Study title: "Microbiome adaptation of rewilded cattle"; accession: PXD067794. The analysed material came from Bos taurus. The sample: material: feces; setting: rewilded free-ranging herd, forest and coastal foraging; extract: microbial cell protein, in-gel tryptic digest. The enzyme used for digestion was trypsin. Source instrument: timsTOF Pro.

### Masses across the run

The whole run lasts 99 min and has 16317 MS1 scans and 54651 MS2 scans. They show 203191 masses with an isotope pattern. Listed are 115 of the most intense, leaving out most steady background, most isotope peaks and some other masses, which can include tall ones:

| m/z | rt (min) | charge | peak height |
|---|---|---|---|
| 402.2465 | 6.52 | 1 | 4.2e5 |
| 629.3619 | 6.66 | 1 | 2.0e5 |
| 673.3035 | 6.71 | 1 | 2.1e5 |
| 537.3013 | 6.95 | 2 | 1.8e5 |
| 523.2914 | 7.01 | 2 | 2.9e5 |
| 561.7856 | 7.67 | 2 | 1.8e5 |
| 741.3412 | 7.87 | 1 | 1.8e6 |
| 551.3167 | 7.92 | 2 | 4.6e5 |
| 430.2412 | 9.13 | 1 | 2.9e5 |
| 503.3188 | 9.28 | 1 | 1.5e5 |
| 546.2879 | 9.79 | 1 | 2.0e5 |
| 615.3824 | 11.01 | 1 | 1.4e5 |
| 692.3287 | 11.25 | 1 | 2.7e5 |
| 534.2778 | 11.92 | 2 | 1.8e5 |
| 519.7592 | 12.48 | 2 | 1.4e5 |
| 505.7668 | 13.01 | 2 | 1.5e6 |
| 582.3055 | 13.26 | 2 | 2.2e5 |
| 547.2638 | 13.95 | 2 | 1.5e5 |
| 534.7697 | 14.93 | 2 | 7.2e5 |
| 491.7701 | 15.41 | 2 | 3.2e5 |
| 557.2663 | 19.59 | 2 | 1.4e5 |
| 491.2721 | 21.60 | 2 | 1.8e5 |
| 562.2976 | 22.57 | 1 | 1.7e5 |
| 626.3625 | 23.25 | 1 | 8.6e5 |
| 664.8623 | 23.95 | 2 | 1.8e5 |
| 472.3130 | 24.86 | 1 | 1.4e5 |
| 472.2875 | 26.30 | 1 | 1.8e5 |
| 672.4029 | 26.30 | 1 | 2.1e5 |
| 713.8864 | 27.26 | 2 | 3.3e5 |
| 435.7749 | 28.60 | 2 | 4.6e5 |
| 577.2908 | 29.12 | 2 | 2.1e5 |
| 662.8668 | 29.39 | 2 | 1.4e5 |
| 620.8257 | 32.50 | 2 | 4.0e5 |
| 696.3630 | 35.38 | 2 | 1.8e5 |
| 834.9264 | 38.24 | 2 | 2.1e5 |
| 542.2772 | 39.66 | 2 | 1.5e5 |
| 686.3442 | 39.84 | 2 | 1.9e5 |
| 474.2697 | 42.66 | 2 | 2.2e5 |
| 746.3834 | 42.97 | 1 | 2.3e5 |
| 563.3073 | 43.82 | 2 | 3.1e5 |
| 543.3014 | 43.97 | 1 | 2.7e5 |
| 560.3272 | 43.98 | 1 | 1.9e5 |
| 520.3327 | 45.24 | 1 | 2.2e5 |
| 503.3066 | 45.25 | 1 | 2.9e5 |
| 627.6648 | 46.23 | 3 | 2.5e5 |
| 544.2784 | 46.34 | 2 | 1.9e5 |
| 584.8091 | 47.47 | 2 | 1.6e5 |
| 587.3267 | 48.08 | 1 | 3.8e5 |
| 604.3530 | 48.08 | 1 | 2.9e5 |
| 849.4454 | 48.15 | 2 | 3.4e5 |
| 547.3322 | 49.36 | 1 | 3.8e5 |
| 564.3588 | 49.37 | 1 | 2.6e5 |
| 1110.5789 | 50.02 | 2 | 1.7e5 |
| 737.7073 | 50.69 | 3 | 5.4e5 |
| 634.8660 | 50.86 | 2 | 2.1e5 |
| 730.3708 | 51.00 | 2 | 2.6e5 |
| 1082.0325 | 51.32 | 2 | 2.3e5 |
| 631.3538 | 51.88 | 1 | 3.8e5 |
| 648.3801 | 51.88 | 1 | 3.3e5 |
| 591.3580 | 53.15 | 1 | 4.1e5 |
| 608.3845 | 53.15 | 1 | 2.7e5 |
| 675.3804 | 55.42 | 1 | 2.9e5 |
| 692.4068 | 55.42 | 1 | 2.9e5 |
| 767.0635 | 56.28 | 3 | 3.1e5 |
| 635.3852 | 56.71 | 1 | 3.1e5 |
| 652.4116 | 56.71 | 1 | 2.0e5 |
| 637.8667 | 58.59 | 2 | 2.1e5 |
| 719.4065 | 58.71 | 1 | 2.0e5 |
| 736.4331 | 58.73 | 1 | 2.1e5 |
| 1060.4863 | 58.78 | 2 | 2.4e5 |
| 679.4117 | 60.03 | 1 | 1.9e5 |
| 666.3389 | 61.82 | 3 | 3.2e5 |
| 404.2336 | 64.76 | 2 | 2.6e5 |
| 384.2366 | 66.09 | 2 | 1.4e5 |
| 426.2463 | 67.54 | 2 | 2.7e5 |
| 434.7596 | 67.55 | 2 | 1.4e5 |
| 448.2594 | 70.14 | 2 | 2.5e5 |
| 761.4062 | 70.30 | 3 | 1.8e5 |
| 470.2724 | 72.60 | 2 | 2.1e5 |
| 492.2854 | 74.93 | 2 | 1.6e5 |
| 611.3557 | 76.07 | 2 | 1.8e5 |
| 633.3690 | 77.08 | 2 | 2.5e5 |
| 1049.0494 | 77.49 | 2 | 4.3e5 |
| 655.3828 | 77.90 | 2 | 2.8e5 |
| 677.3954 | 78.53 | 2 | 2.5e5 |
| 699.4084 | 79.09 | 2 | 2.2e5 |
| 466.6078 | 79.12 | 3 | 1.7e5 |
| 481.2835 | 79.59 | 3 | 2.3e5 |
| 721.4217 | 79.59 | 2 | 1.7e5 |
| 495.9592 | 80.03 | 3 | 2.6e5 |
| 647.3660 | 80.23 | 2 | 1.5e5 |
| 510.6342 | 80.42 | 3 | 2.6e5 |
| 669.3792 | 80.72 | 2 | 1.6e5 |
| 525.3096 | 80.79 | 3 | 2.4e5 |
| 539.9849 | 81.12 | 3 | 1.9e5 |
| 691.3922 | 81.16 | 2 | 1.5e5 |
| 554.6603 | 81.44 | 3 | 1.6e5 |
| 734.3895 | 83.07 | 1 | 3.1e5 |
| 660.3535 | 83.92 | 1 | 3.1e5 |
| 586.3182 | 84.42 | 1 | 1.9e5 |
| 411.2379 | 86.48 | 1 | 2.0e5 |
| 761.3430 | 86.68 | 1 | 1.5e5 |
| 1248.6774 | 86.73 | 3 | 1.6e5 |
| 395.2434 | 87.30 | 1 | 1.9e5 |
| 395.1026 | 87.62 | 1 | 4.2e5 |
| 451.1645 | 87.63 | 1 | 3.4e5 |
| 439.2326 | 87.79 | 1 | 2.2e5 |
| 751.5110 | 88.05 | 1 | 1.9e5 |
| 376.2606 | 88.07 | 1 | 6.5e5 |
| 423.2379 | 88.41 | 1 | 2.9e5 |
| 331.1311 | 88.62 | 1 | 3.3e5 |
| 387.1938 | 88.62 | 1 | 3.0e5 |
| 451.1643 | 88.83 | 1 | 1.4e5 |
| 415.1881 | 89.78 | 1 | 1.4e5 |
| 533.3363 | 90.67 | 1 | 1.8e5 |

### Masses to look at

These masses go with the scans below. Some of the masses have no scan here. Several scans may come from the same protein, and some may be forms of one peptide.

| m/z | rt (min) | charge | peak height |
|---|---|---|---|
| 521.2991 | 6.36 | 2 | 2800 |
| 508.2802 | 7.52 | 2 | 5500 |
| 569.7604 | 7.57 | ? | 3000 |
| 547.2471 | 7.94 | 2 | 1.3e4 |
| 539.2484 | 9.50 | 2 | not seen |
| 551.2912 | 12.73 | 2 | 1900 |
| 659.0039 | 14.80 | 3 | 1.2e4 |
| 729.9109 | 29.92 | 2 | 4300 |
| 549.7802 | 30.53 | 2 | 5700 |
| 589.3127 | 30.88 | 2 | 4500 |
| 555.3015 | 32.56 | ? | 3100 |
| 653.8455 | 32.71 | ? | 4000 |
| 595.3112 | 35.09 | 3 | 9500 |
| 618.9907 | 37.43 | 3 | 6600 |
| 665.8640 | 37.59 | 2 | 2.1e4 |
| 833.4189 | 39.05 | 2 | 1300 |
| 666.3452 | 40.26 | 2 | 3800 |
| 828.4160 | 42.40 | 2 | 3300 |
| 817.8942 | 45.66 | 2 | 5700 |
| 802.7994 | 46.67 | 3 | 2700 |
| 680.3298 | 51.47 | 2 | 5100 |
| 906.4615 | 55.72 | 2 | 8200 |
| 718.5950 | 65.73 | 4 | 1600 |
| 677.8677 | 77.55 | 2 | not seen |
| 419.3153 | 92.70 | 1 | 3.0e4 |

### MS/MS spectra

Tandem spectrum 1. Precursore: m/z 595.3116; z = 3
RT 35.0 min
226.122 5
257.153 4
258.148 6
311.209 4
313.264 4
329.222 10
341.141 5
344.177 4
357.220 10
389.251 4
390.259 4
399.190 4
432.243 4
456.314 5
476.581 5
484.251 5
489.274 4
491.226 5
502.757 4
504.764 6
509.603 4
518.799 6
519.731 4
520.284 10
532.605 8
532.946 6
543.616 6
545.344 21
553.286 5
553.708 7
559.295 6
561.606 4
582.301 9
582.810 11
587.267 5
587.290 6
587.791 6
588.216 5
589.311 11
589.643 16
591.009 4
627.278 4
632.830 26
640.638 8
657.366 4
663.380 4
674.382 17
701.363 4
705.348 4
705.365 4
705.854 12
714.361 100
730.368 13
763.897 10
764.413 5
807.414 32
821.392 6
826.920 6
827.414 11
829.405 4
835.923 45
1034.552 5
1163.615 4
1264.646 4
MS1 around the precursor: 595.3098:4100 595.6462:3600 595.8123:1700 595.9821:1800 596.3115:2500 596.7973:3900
Likeliest peptide: LGSVYTEGGFVEGVNKK
Posterior probability: 99%
Source protein: Bile salt-activated lipase (CEL, P30122)
Fragment ions: 389.251 y3 +NKK | 545.344 y5 +GV | 674.382 y6 +E | 489.274 y9^2 +GFV | 1034.552 y10 +G | 1163.615 y11 +E | 582.301 y11^2 | 1264.646 y12 +T | 632.830 y12^2 | 714.361 y13^2 +Y | 763.897 y14^2 +V | 509.603 y14^3 | 807.414 y15^2 +S | 835.923 y16^2 +G | 258.148 b3 +LGS | 357.220 b4 +V | 520.284 b5 +Y | 657.366 y6-NH3 | 705.365 y13-H2O^2 | 705.854 y13-NH3^2 | 826.920 y16-H2O^2 | 827.414 y16-NH3^2 | 589.311 prec-H2O^3 | 589.643 prec-NH3^3

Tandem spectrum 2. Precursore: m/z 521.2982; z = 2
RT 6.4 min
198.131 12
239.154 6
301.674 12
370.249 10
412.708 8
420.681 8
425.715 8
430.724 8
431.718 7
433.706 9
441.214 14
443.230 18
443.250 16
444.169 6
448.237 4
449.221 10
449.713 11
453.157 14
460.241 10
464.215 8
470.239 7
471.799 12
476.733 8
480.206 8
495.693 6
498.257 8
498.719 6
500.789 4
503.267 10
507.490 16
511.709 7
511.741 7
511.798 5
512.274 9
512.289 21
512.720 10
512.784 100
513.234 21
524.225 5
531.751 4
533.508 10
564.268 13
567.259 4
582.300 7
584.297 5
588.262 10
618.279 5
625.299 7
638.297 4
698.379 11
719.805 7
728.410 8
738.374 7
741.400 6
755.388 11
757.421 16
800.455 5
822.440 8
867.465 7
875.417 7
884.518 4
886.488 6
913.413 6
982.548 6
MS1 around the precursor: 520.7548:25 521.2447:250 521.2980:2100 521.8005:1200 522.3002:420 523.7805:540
Likeliest peptide: RQGQNAVIR
Posterior probability: 80%
Close rivals: none of these (20%)
Source protein: Fc gamma binding protein (FCGBP, A0AAA9SGY6), if the peptide is right
Fragment ions: 757.421 y7 | 443.250 y8^2 +Q | 470.239 b4 | 867.465 b8 | 567.259 b5-NH3 | 638.297 b6-NH3 | 512.289 prec-H2O^2 | 512.784 prec-NH3^2

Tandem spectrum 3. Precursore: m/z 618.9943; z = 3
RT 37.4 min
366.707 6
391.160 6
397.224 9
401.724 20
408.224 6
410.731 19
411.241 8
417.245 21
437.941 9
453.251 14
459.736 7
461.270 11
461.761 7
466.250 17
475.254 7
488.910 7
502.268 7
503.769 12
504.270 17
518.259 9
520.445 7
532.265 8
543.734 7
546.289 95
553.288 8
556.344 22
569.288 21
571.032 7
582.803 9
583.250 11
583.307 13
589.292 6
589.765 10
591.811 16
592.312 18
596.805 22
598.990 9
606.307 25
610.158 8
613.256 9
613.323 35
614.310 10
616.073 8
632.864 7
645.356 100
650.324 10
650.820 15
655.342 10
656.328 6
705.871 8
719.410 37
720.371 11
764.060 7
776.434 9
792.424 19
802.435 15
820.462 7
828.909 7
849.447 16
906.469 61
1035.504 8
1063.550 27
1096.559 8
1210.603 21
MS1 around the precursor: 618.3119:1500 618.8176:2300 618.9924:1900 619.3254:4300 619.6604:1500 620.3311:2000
Likeliest peptide: AKLGSVYTEGGFVEGVNK
Posterior probability: 99%
Source protein: Bile salt-activated lipase (CEL, P30122)
Fragment ions: 417.245 y4 | 546.289 y5 +E | 645.356 y6 +V | 792.424 y7 +F | 849.447 y8 +G | 906.469 y9 +G | 1035.504 y10 +E | 518.259 y10^2 | 556.344 b6 | 719.410 b7 +Y | 820.462 b8 +T | 410.731 b8^2 | 475.254 b9^2 +E | 503.769 b10^2 +G | 1063.550 b11 +G | 1210.603 b12 +F | 655.342 b13^2 +V | 401.724 b8-H2O^2 | 466.250 b9-H2O^2 | 596.805 b12-H2O^2 | 613.323 prec-NH3^3 | 391.160 int EGGF

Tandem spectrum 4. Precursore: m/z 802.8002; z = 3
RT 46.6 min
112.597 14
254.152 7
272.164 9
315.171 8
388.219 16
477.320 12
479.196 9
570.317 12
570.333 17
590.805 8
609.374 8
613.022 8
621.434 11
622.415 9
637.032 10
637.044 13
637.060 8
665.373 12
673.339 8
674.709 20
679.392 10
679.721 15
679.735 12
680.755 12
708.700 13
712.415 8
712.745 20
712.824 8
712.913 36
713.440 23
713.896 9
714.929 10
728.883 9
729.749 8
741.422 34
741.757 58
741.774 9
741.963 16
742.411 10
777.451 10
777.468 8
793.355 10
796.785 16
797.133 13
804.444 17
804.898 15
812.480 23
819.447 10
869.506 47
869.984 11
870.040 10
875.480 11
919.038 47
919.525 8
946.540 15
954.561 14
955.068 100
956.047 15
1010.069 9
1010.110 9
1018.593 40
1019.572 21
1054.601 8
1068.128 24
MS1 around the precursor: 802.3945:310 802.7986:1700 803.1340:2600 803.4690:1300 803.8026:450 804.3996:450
Likeliest peptide: AISVQAVNAKPSTADVTLLRPVR
Posterior probability: 90%
Source protein: Fc gamma binding protein (FCGBP, A0AAA9SGY6)
Fragment ions: 477.320 y8^2 | 712.913 y13^2 | 812.480 y15^2 +AK | 869.506 y16^2 +N | 919.038 y17^2 +V | 954.561 y18^2 +A | 1068.128 y20^2 +VQ | 712.415 y20^3 | 272.164 b3 +AIS | 570.317 b6 +VQA | 1018.593 b20^2 | 254.152 b3-H2O | 875.480 b18-NH3^2 | 1010.069 b20-NH3^2 | 796.785 prec-H2O^3 | 797.133 prec-NH3^3 | 712.745 y20^3 iso1

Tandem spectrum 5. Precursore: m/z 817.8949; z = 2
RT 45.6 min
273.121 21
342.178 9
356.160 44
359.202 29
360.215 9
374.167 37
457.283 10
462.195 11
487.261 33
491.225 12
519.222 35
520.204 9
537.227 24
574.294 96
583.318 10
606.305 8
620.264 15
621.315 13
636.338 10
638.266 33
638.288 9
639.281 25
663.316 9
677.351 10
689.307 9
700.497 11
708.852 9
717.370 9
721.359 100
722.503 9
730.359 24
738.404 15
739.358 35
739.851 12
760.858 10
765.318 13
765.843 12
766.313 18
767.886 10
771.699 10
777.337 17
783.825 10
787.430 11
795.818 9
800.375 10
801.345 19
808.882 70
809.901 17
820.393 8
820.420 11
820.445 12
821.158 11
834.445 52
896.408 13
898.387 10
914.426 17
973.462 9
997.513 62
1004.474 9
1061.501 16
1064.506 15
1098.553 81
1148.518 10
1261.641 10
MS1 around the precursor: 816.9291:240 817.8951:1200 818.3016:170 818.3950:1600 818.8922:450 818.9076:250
Likeliest peptide: SANTYTYLFSQPSR
Posterior probability: 99%
Source protein: Bile salt-activated lipase (CEL, P30122)
Fragment ions: 359.202 y3 +PSR | 487.261 y4 +Q | 574.294 y5 +S | 721.359 y6 +F | 834.445 y7 +L | 997.513 y8 +Y | 1098.553 y9 +T | 1261.641 y10 +Y | 273.121 b3 +SAN | 374.167 b4 +T | 537.227 b5 +Y | 638.288 b6 +T | 801.345 b7 +Y | 914.426 b8 +L | 1061.501 b9 +F | 1148.518 b10 +S | 342.178 y3-NH3 | 730.359 y12-NH3^2 | 356.160 b4-H2O | 519.222 b5-H2O | 520.204 b5-NH3 | 620.264 b6-H2O | 896.408 b8-H2O | 808.882 prec-H2O^2

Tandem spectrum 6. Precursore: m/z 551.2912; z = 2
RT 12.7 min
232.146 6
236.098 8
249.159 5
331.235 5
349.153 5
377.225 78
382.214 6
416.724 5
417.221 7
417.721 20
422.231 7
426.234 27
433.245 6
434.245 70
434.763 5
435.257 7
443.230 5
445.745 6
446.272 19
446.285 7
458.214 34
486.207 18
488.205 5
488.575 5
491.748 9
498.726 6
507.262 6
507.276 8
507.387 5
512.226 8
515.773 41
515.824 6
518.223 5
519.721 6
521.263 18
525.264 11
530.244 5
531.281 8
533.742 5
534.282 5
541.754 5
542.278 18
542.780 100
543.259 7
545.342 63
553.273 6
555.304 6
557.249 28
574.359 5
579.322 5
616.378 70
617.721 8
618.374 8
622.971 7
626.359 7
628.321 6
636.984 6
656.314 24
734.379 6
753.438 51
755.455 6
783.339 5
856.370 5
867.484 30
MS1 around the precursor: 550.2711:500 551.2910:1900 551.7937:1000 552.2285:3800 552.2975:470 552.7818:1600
Likeliest peptide: AYNHAVSLAR
Posterior probability: 99%
Source protein: Fc gamma binding protein (FCGBP, A0AAA9SGY6)
Fragment ions: 446.272 y4 | 545.342 y5 +V | 616.378 y6 +A | 753.438 y7 +H | 377.225 y7^2 | 867.484 y8 +N | 434.245 y8^2 | 515.773 y9^2 +Y | 349.153 b3 +AYN | 486.207 b4 +H | 557.249 b5 +A | 656.314 b6 +V | 507.262 y9-NH3^2 | 458.214 a4 | 628.321 a6 | 542.780 prec-NH3^2

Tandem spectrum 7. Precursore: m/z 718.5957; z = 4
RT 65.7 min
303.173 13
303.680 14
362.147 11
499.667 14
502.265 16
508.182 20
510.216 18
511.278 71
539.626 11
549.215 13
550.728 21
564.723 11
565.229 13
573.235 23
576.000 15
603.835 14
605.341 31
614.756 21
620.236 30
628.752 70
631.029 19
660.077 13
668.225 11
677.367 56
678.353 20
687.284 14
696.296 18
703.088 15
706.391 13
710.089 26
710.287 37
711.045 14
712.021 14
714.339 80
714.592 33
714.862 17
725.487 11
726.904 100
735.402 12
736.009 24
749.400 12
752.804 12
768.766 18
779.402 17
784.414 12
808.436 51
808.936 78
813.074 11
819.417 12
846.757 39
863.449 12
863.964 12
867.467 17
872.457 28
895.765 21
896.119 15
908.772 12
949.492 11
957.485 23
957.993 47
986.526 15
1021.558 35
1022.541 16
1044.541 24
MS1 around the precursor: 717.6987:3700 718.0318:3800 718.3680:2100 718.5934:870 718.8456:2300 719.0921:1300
Likeliest peptide: WM(ox)GADHADDLQYVFGKPFATPLGYR
Posterior probability: 98%
Source protein: Bile salt-activated lipase (CEL, P30122)
Fragment ions: 605.341 y5 | 303.173 y5^2 | 706.391 y6 +T | 1021.558 y9 +PFA | 511.278 y9^2 | 603.835 y11^2 +GK | 677.367 y12^2 +F | 726.904 y13^2 +V | 808.436 y14^2 +Y | 872.457 y15^2 +Q | 986.526 y17^2 +DL | 846.757 y23^3 | 895.765 y24^3 +M(ox) | 508.182 b9^2 | 564.723 b10^2 +L | 628.752 b11^2 +Q | 710.287 b12^2 +Y | 502.265 y9-H2O^2 | 863.449 y15-H2O^2 | 863.964 y15-NH3^2 | 620.236 b11-NH3^2 | 714.339 prec-NH3^4 | 565.229 b10^2 iso1 | 714.592 prec-NH3^4 iso1 | 808.936 y14^2 iso1

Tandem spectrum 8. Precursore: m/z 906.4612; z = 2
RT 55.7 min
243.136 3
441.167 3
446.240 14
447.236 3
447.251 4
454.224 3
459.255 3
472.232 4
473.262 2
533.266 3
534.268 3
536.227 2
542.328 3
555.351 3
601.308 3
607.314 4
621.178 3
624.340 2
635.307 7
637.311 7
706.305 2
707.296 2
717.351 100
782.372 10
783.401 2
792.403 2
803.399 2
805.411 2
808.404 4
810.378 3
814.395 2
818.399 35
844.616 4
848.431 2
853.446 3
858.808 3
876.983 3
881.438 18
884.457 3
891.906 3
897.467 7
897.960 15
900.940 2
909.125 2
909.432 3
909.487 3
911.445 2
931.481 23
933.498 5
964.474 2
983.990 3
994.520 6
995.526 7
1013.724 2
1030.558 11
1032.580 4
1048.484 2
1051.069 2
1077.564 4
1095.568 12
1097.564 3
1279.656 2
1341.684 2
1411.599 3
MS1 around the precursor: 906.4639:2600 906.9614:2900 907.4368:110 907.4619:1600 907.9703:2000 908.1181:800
Likeliest peptide: ALGTEYFVLTPSSPSSR
Posterior probability: 99%
Source protein: Fc gamma binding protein (FCGBP, A0AAA9SGY6)
Fragment ions: 446.240 y4 | 533.266 y5 +S | 717.351 y7 +PS | 818.399 y8 +T | 931.481 y9 +L | 1030.558 y10 +V | 814.395 y15^2 | 472.232 b5 | 635.307 b6 +Y | 782.372 b7 +F | 881.438 b8 +V | 994.520 b9 +L | 1095.568 b10 +T | 1279.656 b12 +PS | 454.224 b5-H2O | 1077.564 b10-H2O | 853.446 a8 | 995.526 b9 iso1

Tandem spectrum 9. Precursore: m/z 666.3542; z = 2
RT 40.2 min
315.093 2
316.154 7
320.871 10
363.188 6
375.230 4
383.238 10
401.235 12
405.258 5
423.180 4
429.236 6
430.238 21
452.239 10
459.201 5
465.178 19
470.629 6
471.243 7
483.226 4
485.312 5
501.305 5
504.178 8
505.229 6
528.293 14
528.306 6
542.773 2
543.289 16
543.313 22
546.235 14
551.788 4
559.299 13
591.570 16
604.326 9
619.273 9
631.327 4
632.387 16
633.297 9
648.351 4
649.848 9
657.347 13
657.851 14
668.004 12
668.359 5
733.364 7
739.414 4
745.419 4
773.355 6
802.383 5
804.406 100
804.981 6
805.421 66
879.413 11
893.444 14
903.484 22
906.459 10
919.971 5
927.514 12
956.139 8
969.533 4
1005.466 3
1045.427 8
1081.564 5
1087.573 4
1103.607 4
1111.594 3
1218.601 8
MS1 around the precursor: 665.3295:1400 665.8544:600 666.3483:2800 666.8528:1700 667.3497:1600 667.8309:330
Likeliest peptide: LDSLVAEQLQ(deam)SK
Posterior probability: 90%
Source protein: Fc gamma binding protein (FCGBP, A0AAA9SGY6)
Fragment ions: 363.188 y3 +Q(deam)SK | 604.326 y5 +QL | 733.364 y6 +E | 804.406 y7 +A | 903.484 y8 +V | 452.239 y8^2 | 1103.607 y10 +SL | 1218.601 y11 +D | 316.154 b3 +LDS | 429.236 b4 +L | 528.306 b5 +V | 969.533 b9 | 543.289 y10-H2O^2 | 657.347 prec-H2O^2 | 657.851 prec-NH3^2

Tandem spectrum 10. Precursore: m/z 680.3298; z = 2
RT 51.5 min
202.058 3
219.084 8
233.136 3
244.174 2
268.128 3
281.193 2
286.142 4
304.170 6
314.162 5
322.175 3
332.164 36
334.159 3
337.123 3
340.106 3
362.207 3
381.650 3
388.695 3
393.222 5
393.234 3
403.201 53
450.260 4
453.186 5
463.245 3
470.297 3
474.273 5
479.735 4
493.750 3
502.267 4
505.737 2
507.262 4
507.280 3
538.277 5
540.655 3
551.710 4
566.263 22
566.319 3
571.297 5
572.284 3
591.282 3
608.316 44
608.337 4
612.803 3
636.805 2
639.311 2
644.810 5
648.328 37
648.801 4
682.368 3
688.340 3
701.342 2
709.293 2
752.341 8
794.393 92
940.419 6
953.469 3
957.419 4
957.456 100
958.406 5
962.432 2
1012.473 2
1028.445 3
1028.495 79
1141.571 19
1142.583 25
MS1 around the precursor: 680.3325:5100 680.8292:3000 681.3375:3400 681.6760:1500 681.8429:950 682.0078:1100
Likeliest peptide: AM(ox)IAYWTNFAR
Posterior probability: 99%
Source protein: Bile salt-activated lipase (CEL, P30122)
Fragment ions: 393.222 y3 +FAR | 507.262 y4 +N | 608.316 y5 +T | 794.393 y6 +W | 957.456 y7 +Y | 1028.495 y8 +A | 1141.571 y9 +I | 571.297 y9^2 | 644.810 y10^2 +M(ox) | 332.164 b3 +AM(ox)I | 403.201 b4 +A | 566.263 b5 +Y | 752.341 b6 +W | 591.282 y5-NH3 | 388.695 y6-H2O^2 | 940.419 y7-NH3 | 505.737 y8-H2O^2 | 502.267 b5-CH4SO | 688.340 b6-CH4SO | 304.170 a3 | 648.328 prec-CH4SO^2 | 1142.583 y9 iso1

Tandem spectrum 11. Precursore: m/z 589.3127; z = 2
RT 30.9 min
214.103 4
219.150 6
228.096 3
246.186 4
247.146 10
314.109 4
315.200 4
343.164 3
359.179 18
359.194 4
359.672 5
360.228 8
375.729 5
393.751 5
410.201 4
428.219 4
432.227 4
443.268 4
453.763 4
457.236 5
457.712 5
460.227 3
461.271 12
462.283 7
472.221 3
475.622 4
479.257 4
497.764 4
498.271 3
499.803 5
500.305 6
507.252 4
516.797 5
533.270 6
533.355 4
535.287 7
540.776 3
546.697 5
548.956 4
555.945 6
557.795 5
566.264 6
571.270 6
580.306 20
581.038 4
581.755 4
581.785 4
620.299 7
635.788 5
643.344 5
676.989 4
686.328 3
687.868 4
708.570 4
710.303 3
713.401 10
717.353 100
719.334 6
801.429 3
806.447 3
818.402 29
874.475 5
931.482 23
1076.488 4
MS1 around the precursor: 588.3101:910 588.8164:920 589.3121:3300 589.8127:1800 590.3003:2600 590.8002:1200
Relative to scan 8, this peptide measures about 634.30 Da lighter. The peaks in common include that scan's y5, y7, y8 and y9. Shifted by that mass: that scan's b8 to 247.146 (b2 here), b9 to 360.228 (b3 here), b10 to 461.271 (b4 here).
Likeliest peptide: FVLTPSSPSSR
Posterior probability: 99%
Source protein: Fc gamma binding protein (FCGBP, A0AAA9SGY6)
Fragment ions: 533.270 y5 | 620.299 y6 +S | 717.353 y7 +P | 359.179 y7^2 | 818.402 y8 +T | 931.482 y9 +L | 247.146 b2 +FV | 360.228 b3 +L | 461.271 b4 +T | 428.219 y4-H2O | 457.236 y9-H2O^2 | 443.268 b4-H2O | 219.150 a2 | 580.306 prec-H2O^2

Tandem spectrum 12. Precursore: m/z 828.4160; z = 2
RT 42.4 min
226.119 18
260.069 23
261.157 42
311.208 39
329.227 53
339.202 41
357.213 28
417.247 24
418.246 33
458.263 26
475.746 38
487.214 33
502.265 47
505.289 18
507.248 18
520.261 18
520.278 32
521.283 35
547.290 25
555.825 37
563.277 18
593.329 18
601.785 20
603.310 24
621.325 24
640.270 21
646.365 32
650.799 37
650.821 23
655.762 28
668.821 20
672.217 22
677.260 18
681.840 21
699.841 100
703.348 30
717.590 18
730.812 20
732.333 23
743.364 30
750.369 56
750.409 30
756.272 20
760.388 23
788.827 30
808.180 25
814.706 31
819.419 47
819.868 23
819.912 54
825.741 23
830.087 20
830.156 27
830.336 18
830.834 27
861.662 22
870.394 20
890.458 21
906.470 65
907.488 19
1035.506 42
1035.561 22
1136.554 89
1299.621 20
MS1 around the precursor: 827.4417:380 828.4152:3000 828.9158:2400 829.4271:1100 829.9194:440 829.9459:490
Compared with scan 1, the neutral mass is about 128.10 Da lighter. Shared peaks include that scan's b4 and b5. Shifted by that mass: that scan's y3 to 261.157 (y2 here), y5 to 417.247 (y4 here), y10 to 906.470 (y9 here), y11 to 1035.506 (y10 here), y12 to 1136.554 (y11 here).
Likeliest peptide: LGSVYTEGGFVEGVNK
Posterior probability: 99%
Source protein: Bile salt-activated lipase (CEL, P30122)
Fragment ions: 261.157 y2 +NK | 417.247 y4 +GV | 906.470 y9 | 1035.506 y10 +E | 1136.554 y11 +T | 1299.621 y12 +Y | 699.841 y13^2 +V | 743.364 y14^2 +S | 357.213 b4 | 520.278 b5 +Y | 621.325 b6 +T | 750.369 b7 +E | 339.202 b4-H2O | 502.265 b5-H2O | 603.310 b6-H2O | 593.329 a6 | 819.419 prec-H2O^2 | 819.912 prec-NH3^2

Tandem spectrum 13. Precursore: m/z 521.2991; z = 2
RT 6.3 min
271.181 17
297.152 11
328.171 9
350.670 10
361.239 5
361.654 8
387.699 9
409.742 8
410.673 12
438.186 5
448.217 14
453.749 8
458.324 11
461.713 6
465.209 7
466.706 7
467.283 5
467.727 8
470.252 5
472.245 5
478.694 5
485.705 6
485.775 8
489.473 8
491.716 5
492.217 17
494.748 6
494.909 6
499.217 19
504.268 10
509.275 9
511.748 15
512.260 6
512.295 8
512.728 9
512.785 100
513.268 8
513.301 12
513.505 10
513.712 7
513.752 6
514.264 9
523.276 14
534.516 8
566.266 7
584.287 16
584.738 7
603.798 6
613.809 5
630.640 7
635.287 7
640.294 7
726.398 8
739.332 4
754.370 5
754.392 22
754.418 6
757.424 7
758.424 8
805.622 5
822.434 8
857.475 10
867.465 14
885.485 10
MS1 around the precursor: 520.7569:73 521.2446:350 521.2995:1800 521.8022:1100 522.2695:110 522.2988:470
Likeliest peptide: RQGQNAVIR
Posterior probability: 99%
Source protein: Fc gamma binding protein (FCGBP, A0AAA9SGY6)
Fragment ions: 757.424 y7 | 885.485 y8 +Q | 470.252 b4 | 584.287 b5 +N | 328.171 b6^2 +A | 754.392 b7 +V | 867.465 b8 +I | 271.181 y2-NH3 | 726.398 a7 | 512.295 prec-H2O^2 | 512.785 prec-NH3^2

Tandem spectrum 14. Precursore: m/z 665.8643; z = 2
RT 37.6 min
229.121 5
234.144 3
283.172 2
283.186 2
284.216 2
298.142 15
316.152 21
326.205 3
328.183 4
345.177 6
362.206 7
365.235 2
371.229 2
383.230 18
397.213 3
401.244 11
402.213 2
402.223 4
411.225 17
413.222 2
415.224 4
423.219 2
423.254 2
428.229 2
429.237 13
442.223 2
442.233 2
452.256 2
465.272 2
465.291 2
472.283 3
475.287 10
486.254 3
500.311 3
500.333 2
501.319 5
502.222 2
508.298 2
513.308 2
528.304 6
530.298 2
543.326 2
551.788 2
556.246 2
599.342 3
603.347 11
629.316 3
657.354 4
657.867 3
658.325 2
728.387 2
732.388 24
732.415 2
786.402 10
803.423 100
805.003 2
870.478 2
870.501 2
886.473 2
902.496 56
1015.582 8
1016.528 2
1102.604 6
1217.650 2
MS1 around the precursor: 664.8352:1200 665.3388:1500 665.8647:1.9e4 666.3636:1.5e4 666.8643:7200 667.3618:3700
Compared with scan 9, the neutral mass is about 0.98 Da lighter. The peaks in common include scan 9's b3, b4 and b5. Moved by the same mass: scan 9's y3 to 362.206, y5 to 603.347, y6 to 732.388, y7 to 803.423, y8 to 902.496.
Likeliest peptide: LDSLVAEQLQSK
Posterior probability: 99%
Source protein: Fc gamma binding protein (FCGBP, A0AAA9SGY6)
Fragment ions: 234.144 y2 +SK | 362.206 y3 +Q | 475.287 y4 +L | 603.347 y5 +Q | 732.388 y6 +E | 803.423 y7 +A | 402.213 y7^2 | 902.496 y8 +V | 1015.582 y9 +L | 508.298 y9^2 | 1102.604 y10 +S | 1217.650 y11 +D | 229.121 b2 +LD | 316.152 b3 +S | 429.237 b4 +L | 528.304 b5 +V | 599.342 b6 +A | 728.387 b7 +E | 345.177 y3-NH3 | 786.402 y7-NH3 | 298.142 b3-H2O | 411.225 b4-H2O | 401.244 a4 | 500.311 a5 | 657.354 prec-NH3^2 | 371.229 int SLVA | 442.233 int AEQL

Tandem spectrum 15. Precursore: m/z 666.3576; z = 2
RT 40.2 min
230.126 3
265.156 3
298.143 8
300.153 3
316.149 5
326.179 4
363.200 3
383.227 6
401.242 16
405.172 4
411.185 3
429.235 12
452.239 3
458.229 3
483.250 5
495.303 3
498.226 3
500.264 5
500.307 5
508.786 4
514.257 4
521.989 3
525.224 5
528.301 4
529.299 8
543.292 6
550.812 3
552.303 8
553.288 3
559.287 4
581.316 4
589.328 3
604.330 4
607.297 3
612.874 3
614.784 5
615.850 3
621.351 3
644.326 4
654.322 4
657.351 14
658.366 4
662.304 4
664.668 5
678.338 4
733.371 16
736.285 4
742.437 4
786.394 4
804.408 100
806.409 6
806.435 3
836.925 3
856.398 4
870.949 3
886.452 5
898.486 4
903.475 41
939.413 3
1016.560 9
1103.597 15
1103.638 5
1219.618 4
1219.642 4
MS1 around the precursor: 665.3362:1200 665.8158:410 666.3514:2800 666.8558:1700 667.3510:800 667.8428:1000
Same precursor as scan 9 and at about the same time. A modification may sit on another residue here, which would move the fragments between the two sites. Shared peaks include scan 9's b4, b5, y5, y6, y7, y8, y8^2 and y10.
Likeliest peptide: LDSLVAEQ(deam)LQSK
Posterior probability: 55%
Close rivals: LDSLVAEQLQ(deam)SK (45%)
Same sequence; the site is what is uncertain.
Source protein: Fc gamma binding protein (FCGBP, A0AAA9SGY6)
Fragment ions for the first candidate: 604.330 y5 | 733.371 y6 +E | 804.408 y7 +A | 903.475 y8 +V | 452.239 y8^2 | 1016.560 y9 +L | 508.786 y9^2 | 1103.597 y10 +S | 552.303 y10^2 | 316.149 b3 +LDS | 429.235 b4 +L | 528.301 b5 +V | 786.394 y7-H2O | 886.452 y8-NH3 | 543.292 y10-H2O^2 | 298.143 b3-H2O | 500.307 a5 | 657.351 prec-H2O^2 | 300.153 int VAE

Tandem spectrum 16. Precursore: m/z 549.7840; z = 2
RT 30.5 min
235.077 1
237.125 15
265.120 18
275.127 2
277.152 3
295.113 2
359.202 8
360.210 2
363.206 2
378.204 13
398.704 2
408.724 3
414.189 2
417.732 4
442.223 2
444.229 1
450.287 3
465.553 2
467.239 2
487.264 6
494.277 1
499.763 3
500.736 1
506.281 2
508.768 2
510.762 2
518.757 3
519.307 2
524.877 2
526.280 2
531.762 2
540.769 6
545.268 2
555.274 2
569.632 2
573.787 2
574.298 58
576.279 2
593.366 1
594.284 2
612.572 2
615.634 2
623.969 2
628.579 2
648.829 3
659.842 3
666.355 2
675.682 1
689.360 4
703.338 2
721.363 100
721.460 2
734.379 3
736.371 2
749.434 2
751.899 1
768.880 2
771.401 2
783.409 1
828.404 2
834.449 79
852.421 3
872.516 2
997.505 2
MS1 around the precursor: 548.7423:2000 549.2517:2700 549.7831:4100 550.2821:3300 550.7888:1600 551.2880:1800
Against scan 5, this peptide measures about 536.22 Da lighter. Recurring here: scan 5's y3, y4, y5, y6, y7 and y8. Shifted by that mass: scan 5's b7 to 265.120 (b2 here), b8 to 378.204 (b3 here).
Likeliest peptide: TYLFSQPSR
Posterior probability: 99%
Source protein: Bile salt-activated lipase (CEL, P30122)
Fragment ions: 359.202 y3 +PSR | 487.264 y4 +Q | 574.298 y5 +S | 721.363 y6 +F | 834.449 y7 +L | 417.732 y7^2 | 997.505 y8 +Y | 265.120 b2 +TY | 378.204 b3 +L | 408.724 y7-H2O^2 | 594.284 b5-H2O | 237.125 a2 | 540.769 prec-H2O^2

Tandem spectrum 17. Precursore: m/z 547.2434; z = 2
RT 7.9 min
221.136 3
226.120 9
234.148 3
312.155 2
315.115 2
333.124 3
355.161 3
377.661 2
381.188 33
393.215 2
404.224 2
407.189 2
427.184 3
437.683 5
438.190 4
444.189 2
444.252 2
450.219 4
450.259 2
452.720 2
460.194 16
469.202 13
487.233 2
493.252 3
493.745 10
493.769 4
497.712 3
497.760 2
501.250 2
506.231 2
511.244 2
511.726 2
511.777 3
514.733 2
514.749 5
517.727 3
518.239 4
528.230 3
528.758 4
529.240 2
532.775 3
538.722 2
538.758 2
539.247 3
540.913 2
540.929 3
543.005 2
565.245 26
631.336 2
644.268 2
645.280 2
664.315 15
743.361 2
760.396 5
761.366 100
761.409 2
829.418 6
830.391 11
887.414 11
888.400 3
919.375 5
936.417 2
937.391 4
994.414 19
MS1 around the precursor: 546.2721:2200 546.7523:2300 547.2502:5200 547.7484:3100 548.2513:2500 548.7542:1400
Likeliest peptide: no peptide assigned

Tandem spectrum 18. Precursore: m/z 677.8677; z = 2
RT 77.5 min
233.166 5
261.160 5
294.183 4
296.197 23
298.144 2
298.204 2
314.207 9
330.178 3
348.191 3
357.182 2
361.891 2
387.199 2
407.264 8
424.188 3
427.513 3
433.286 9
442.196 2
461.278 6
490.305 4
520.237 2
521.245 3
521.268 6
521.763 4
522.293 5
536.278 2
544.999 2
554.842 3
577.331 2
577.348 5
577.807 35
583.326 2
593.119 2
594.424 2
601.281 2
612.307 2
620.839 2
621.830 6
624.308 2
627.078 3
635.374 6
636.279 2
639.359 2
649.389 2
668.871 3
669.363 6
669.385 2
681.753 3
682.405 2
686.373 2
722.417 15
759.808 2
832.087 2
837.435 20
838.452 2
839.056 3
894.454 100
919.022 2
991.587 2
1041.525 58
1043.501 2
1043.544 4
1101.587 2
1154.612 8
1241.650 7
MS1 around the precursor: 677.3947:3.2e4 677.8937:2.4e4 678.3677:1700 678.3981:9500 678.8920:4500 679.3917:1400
Likeliest peptide: LSLFGDSIDIFK
Posterior probability: 99%
Source protein: Bile salt-activated lipase (CEL, P30122)
Fragment ions: 294.183 y2 +FK | 407.264 y3 +I | 522.293 y4 +D | 635.374 y5 +I | 722.417 y6 +S | 837.435 y7 +D | 894.454 y8 +G | 1041.525 y9 +F | 521.268 y9^2 | 1154.612 y10 +L | 577.807 y10^2 | 1241.650 y11 +S | 314.207 b3 +LSL | 461.278 b4 +F | 296.197 b3-H2O | 1043.544 b10-H2O | 668.871 prec-H2O^2 | 669.363 prec-NH3^2 | 233.166 int LF-CO | 261.160 int LF | 348.191 int SLF

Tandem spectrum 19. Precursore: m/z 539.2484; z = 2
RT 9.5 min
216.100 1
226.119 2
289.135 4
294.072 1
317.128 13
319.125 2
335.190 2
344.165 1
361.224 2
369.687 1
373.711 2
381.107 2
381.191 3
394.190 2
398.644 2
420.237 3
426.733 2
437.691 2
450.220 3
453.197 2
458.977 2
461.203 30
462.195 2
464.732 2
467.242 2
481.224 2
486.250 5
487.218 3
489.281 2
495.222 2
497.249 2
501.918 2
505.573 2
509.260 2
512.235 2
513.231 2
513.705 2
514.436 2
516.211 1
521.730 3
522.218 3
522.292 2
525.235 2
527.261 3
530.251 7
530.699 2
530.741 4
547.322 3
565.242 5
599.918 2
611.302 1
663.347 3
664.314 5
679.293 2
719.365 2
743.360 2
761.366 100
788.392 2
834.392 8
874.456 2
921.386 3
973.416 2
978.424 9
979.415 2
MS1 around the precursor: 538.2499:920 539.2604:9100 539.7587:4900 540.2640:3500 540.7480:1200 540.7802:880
Likeliest peptide: VGC(cam)PVDDTSK
Posterior probability: 99%
Source protein: Bile salt-activated lipase (CEL, P30122)
Fragment ions: 335.190 y3 +TSK | 450.220 y4 +D | 565.242 y5 +D | 664.314 y6 +V | 761.366 y7 +P | 381.191 y7^2 | 921.386 y8 +C(cam) | 461.203 y8^2 | 978.424 y9 +G | 317.128 b3 +VGC(cam) | 743.360 y7-H2O | 289.135 a3 | 530.251 prec-H2O^2 | 530.741 prec-NH3^2

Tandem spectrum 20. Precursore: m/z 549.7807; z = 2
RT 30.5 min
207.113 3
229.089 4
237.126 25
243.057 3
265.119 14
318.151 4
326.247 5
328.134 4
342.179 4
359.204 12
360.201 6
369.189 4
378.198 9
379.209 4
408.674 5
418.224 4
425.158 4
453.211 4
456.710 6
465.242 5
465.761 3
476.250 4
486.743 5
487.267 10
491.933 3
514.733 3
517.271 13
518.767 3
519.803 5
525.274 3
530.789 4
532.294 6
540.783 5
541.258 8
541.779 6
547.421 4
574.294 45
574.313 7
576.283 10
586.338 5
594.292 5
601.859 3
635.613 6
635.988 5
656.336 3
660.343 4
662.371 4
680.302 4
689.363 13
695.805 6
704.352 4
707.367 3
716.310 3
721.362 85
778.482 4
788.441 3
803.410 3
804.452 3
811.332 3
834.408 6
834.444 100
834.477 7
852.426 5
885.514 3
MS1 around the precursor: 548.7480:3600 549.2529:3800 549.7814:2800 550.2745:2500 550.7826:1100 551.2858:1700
Same precursor as scan 16 and at about the same time. Recurring here: that scan's b2, b3, y3, y4, y5, y6 and y7.
Likeliest peptide: TYLFSQPSR
Posterior probability: 99%
Source protein: Bile salt-activated lipase (CEL, P30122)
Fragment ions: 359.204 y3 +PSR | 487.267 y4 +Q | 574.294 y5 +S | 721.362 y6 +F | 834.444 y7 +L | 265.119 b2 +TY | 378.198 b3 +L | 525.274 b4 +F | 342.179 y3-NH3 | 594.292 b5-H2O | 237.126 a2 | 540.783 prec-H2O^2 | 476.250 int LFSQ

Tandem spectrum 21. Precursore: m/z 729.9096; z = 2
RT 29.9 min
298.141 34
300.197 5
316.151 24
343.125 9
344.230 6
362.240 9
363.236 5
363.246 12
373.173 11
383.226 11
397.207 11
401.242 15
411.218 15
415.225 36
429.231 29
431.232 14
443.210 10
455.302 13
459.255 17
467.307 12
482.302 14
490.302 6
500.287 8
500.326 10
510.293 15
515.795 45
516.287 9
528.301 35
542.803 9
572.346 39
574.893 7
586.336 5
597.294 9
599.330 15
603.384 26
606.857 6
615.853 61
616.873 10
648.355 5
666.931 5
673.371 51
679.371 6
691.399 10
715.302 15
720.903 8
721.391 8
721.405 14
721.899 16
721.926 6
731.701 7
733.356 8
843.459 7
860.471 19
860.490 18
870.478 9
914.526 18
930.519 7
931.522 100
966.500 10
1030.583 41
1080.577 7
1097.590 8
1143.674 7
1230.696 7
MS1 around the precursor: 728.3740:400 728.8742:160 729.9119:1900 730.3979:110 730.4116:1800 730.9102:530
Relative to scan 14, the neutral mass is about 128.09 Da heavier. The peaks in common include scan 14's b3, b4, b5 and b6. Moved by the same mass: scan 14's y2 to 362.240 (y3 here), y3 to 490.302 (y4 here), y4 to 603.384 (y5 here), y6 to 860.490 (y7 here), y7 to 931.522 (y8 here).
Likeliest peptide: LDSLVAEQLQSKK
Posterior probability: 99%
Source protein: Fc gamma binding protein (FCGBP, A0AAA9SGY6)
Fragment ions: 362.240 y3 +SKK | 490.302 y4 +Q | 603.384 y5 +L | 860.490 y7 +EQ | 931.522 y8 +A | 1030.583 y9 +V | 515.795 y9^2 | 1143.674 y10 +L | 572.346 y10^2 | 1230.696 y11 +S | 615.853 y11^2 | 673.371 y12^2 +D | 316.151 b3 +LDS | 429.231 b4 +L | 528.301 b5 +V | 599.330 b6 +A | 1097.590 b10 | 344.230 y3-H2O | 843.459 y7-NH3 | 606.857 y11-H2O^2 | 298.141 b3-H2O | 411.218 b4-H2O | 510.293 b5-H2O | 1080.577 b10-NH3 | 648.355 b12-NH3^2 | 401.242 a4 | 720.903 prec-H2O^2 | 721.405 prec-NH3^2

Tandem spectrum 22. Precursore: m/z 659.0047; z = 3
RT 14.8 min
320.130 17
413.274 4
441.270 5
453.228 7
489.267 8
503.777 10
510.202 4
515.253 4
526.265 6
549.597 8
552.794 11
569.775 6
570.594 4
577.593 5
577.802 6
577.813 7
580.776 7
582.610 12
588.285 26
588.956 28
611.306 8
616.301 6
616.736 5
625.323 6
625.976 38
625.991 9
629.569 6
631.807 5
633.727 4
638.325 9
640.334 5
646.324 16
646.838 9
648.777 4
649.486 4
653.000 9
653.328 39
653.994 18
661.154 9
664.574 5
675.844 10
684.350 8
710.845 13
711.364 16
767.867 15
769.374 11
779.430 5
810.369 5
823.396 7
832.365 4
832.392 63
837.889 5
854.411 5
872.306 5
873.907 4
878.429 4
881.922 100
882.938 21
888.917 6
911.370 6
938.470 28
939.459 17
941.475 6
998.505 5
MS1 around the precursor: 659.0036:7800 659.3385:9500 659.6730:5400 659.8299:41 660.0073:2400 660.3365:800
Likeliest peptide: VLVENEHRGSQTVSYTR
Posterior probability: 99%
Source protein: Fc gamma binding protein (FCGBP, A0AAA9SGY6)
Fragment ions: 526.265 y4 | 625.323 y5 +V | 941.475 y8 +SQT | 998.505 y9 +G | 577.802 y10^2 +R | 646.324 y11^2 +H | 710.845 y12^2 +E | 767.867 y13^2 +N | 832.392 y14^2 +E | 881.922 y15^2 +V | 588.285 y15^3 | 938.470 y16^2 +L | 441.270 b4 | 684.350 b6 +NE | 489.267 b8^2 +HR | 675.844 b12^2 | 823.396 y14-H2O^2 | 616.301 b11-H2O^2 | 413.274 a4 | 653.000 prec-H2O^3 | 653.328 prec-NH3^3

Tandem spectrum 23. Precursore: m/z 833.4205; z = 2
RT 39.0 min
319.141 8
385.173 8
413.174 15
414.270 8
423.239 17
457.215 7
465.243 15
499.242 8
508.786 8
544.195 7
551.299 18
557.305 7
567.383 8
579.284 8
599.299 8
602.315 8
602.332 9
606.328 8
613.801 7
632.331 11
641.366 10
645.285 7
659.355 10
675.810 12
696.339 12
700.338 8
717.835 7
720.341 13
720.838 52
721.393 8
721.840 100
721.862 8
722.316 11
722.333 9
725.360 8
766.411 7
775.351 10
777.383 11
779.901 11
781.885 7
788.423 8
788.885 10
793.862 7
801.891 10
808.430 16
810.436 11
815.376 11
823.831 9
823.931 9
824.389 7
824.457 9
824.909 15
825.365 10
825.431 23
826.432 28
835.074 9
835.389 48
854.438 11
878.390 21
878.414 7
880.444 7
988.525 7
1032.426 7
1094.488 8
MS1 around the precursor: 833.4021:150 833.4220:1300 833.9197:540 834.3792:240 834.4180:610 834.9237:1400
Likeliest peptide: LLAGSC(cam)GQASGLQTFR
Posterior probability: 75%
Close rivals: none of these (25%)
Source protein: Fc gamma binding protein (FCGBP, A0AAA9SGY6), if the peptide is right
Fragment ions: 423.239 y3 +TFR | 551.299 y4 +Q | 721.393 y6 +GL | 808.430 y7 +S | 720.341 y14^2 | 675.810 y13-H2O^2 | 824.909 prec-NH3^2

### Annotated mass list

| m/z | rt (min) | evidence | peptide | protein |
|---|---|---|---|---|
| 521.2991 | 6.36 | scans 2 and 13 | RQGQNAVIR | FCGBP |
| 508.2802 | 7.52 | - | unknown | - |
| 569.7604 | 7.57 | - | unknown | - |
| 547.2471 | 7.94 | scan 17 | unknown | - |
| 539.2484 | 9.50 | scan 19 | VGC(cam)PVDDTSK | CEL |
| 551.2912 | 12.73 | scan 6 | AYNHAVSLAR | FCGBP |
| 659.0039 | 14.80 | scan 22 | VLVENEHRGSQTVSYTR | FCGBP |
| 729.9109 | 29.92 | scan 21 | LDSLVAEQLQSKK | FCGBP |
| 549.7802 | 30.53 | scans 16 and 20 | TYLFSQPSR | CEL |
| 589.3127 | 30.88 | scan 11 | FVLTPSSPSSR | FCGBP |
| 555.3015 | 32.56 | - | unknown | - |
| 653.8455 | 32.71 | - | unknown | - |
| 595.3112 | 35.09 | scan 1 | LGSVYTEGGFVEGVNKK | CEL |
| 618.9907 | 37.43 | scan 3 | AKLGSVYTEGGFVEGVNK | CEL |
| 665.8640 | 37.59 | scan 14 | LDSLVAEQLQSK | FCGBP |
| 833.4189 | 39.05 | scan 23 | LLAGSC(cam)GQASGLQTFR (uncertain) | FCGBP, if the peptide is right |
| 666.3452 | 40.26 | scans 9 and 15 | LDSLVAEQLQ(deam)SK | FCGBP |
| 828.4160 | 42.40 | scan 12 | LGSVYTEGGFVEGVNK | CEL |
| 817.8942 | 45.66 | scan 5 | SANTYTYLFSQPSR | CEL |
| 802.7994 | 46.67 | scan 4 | AISVQAVNAKPSTADVTLLRPVR | FCGBP |
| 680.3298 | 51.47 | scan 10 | AM(ox)IAYWTNFAR | CEL |
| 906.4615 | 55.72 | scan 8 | ALGTEYFVLTPSSPSSR | FCGBP |
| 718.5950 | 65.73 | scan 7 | WM(ox)GADHADDLQYVFGKPFATPLGYR | CEL |
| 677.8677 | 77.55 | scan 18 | LSLFGDSIDIFK | CEL |
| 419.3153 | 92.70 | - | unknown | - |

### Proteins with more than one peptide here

- Scans 1, 3, 5, 7, 10, 12, 16, 18, 19 and 20: 9 peptides of Bile salt-activated lipase (CEL, P30122). These scans cover residues 19-49, 262-271, 428-441, 448-472 and 481-491 of its 597 residues.
- Scans 4, 6, 8, 9, 11, 13, 14, 15, 21 and 22: 8 peptides of Fc gamma binding protein (FCGBP, A0AAA9SGY6). These scans cover residues 115-154, 534-543, 904-920, 963-971 and 1050-1062 of its 3001 residues. Scans 2 and 23 may belong here too.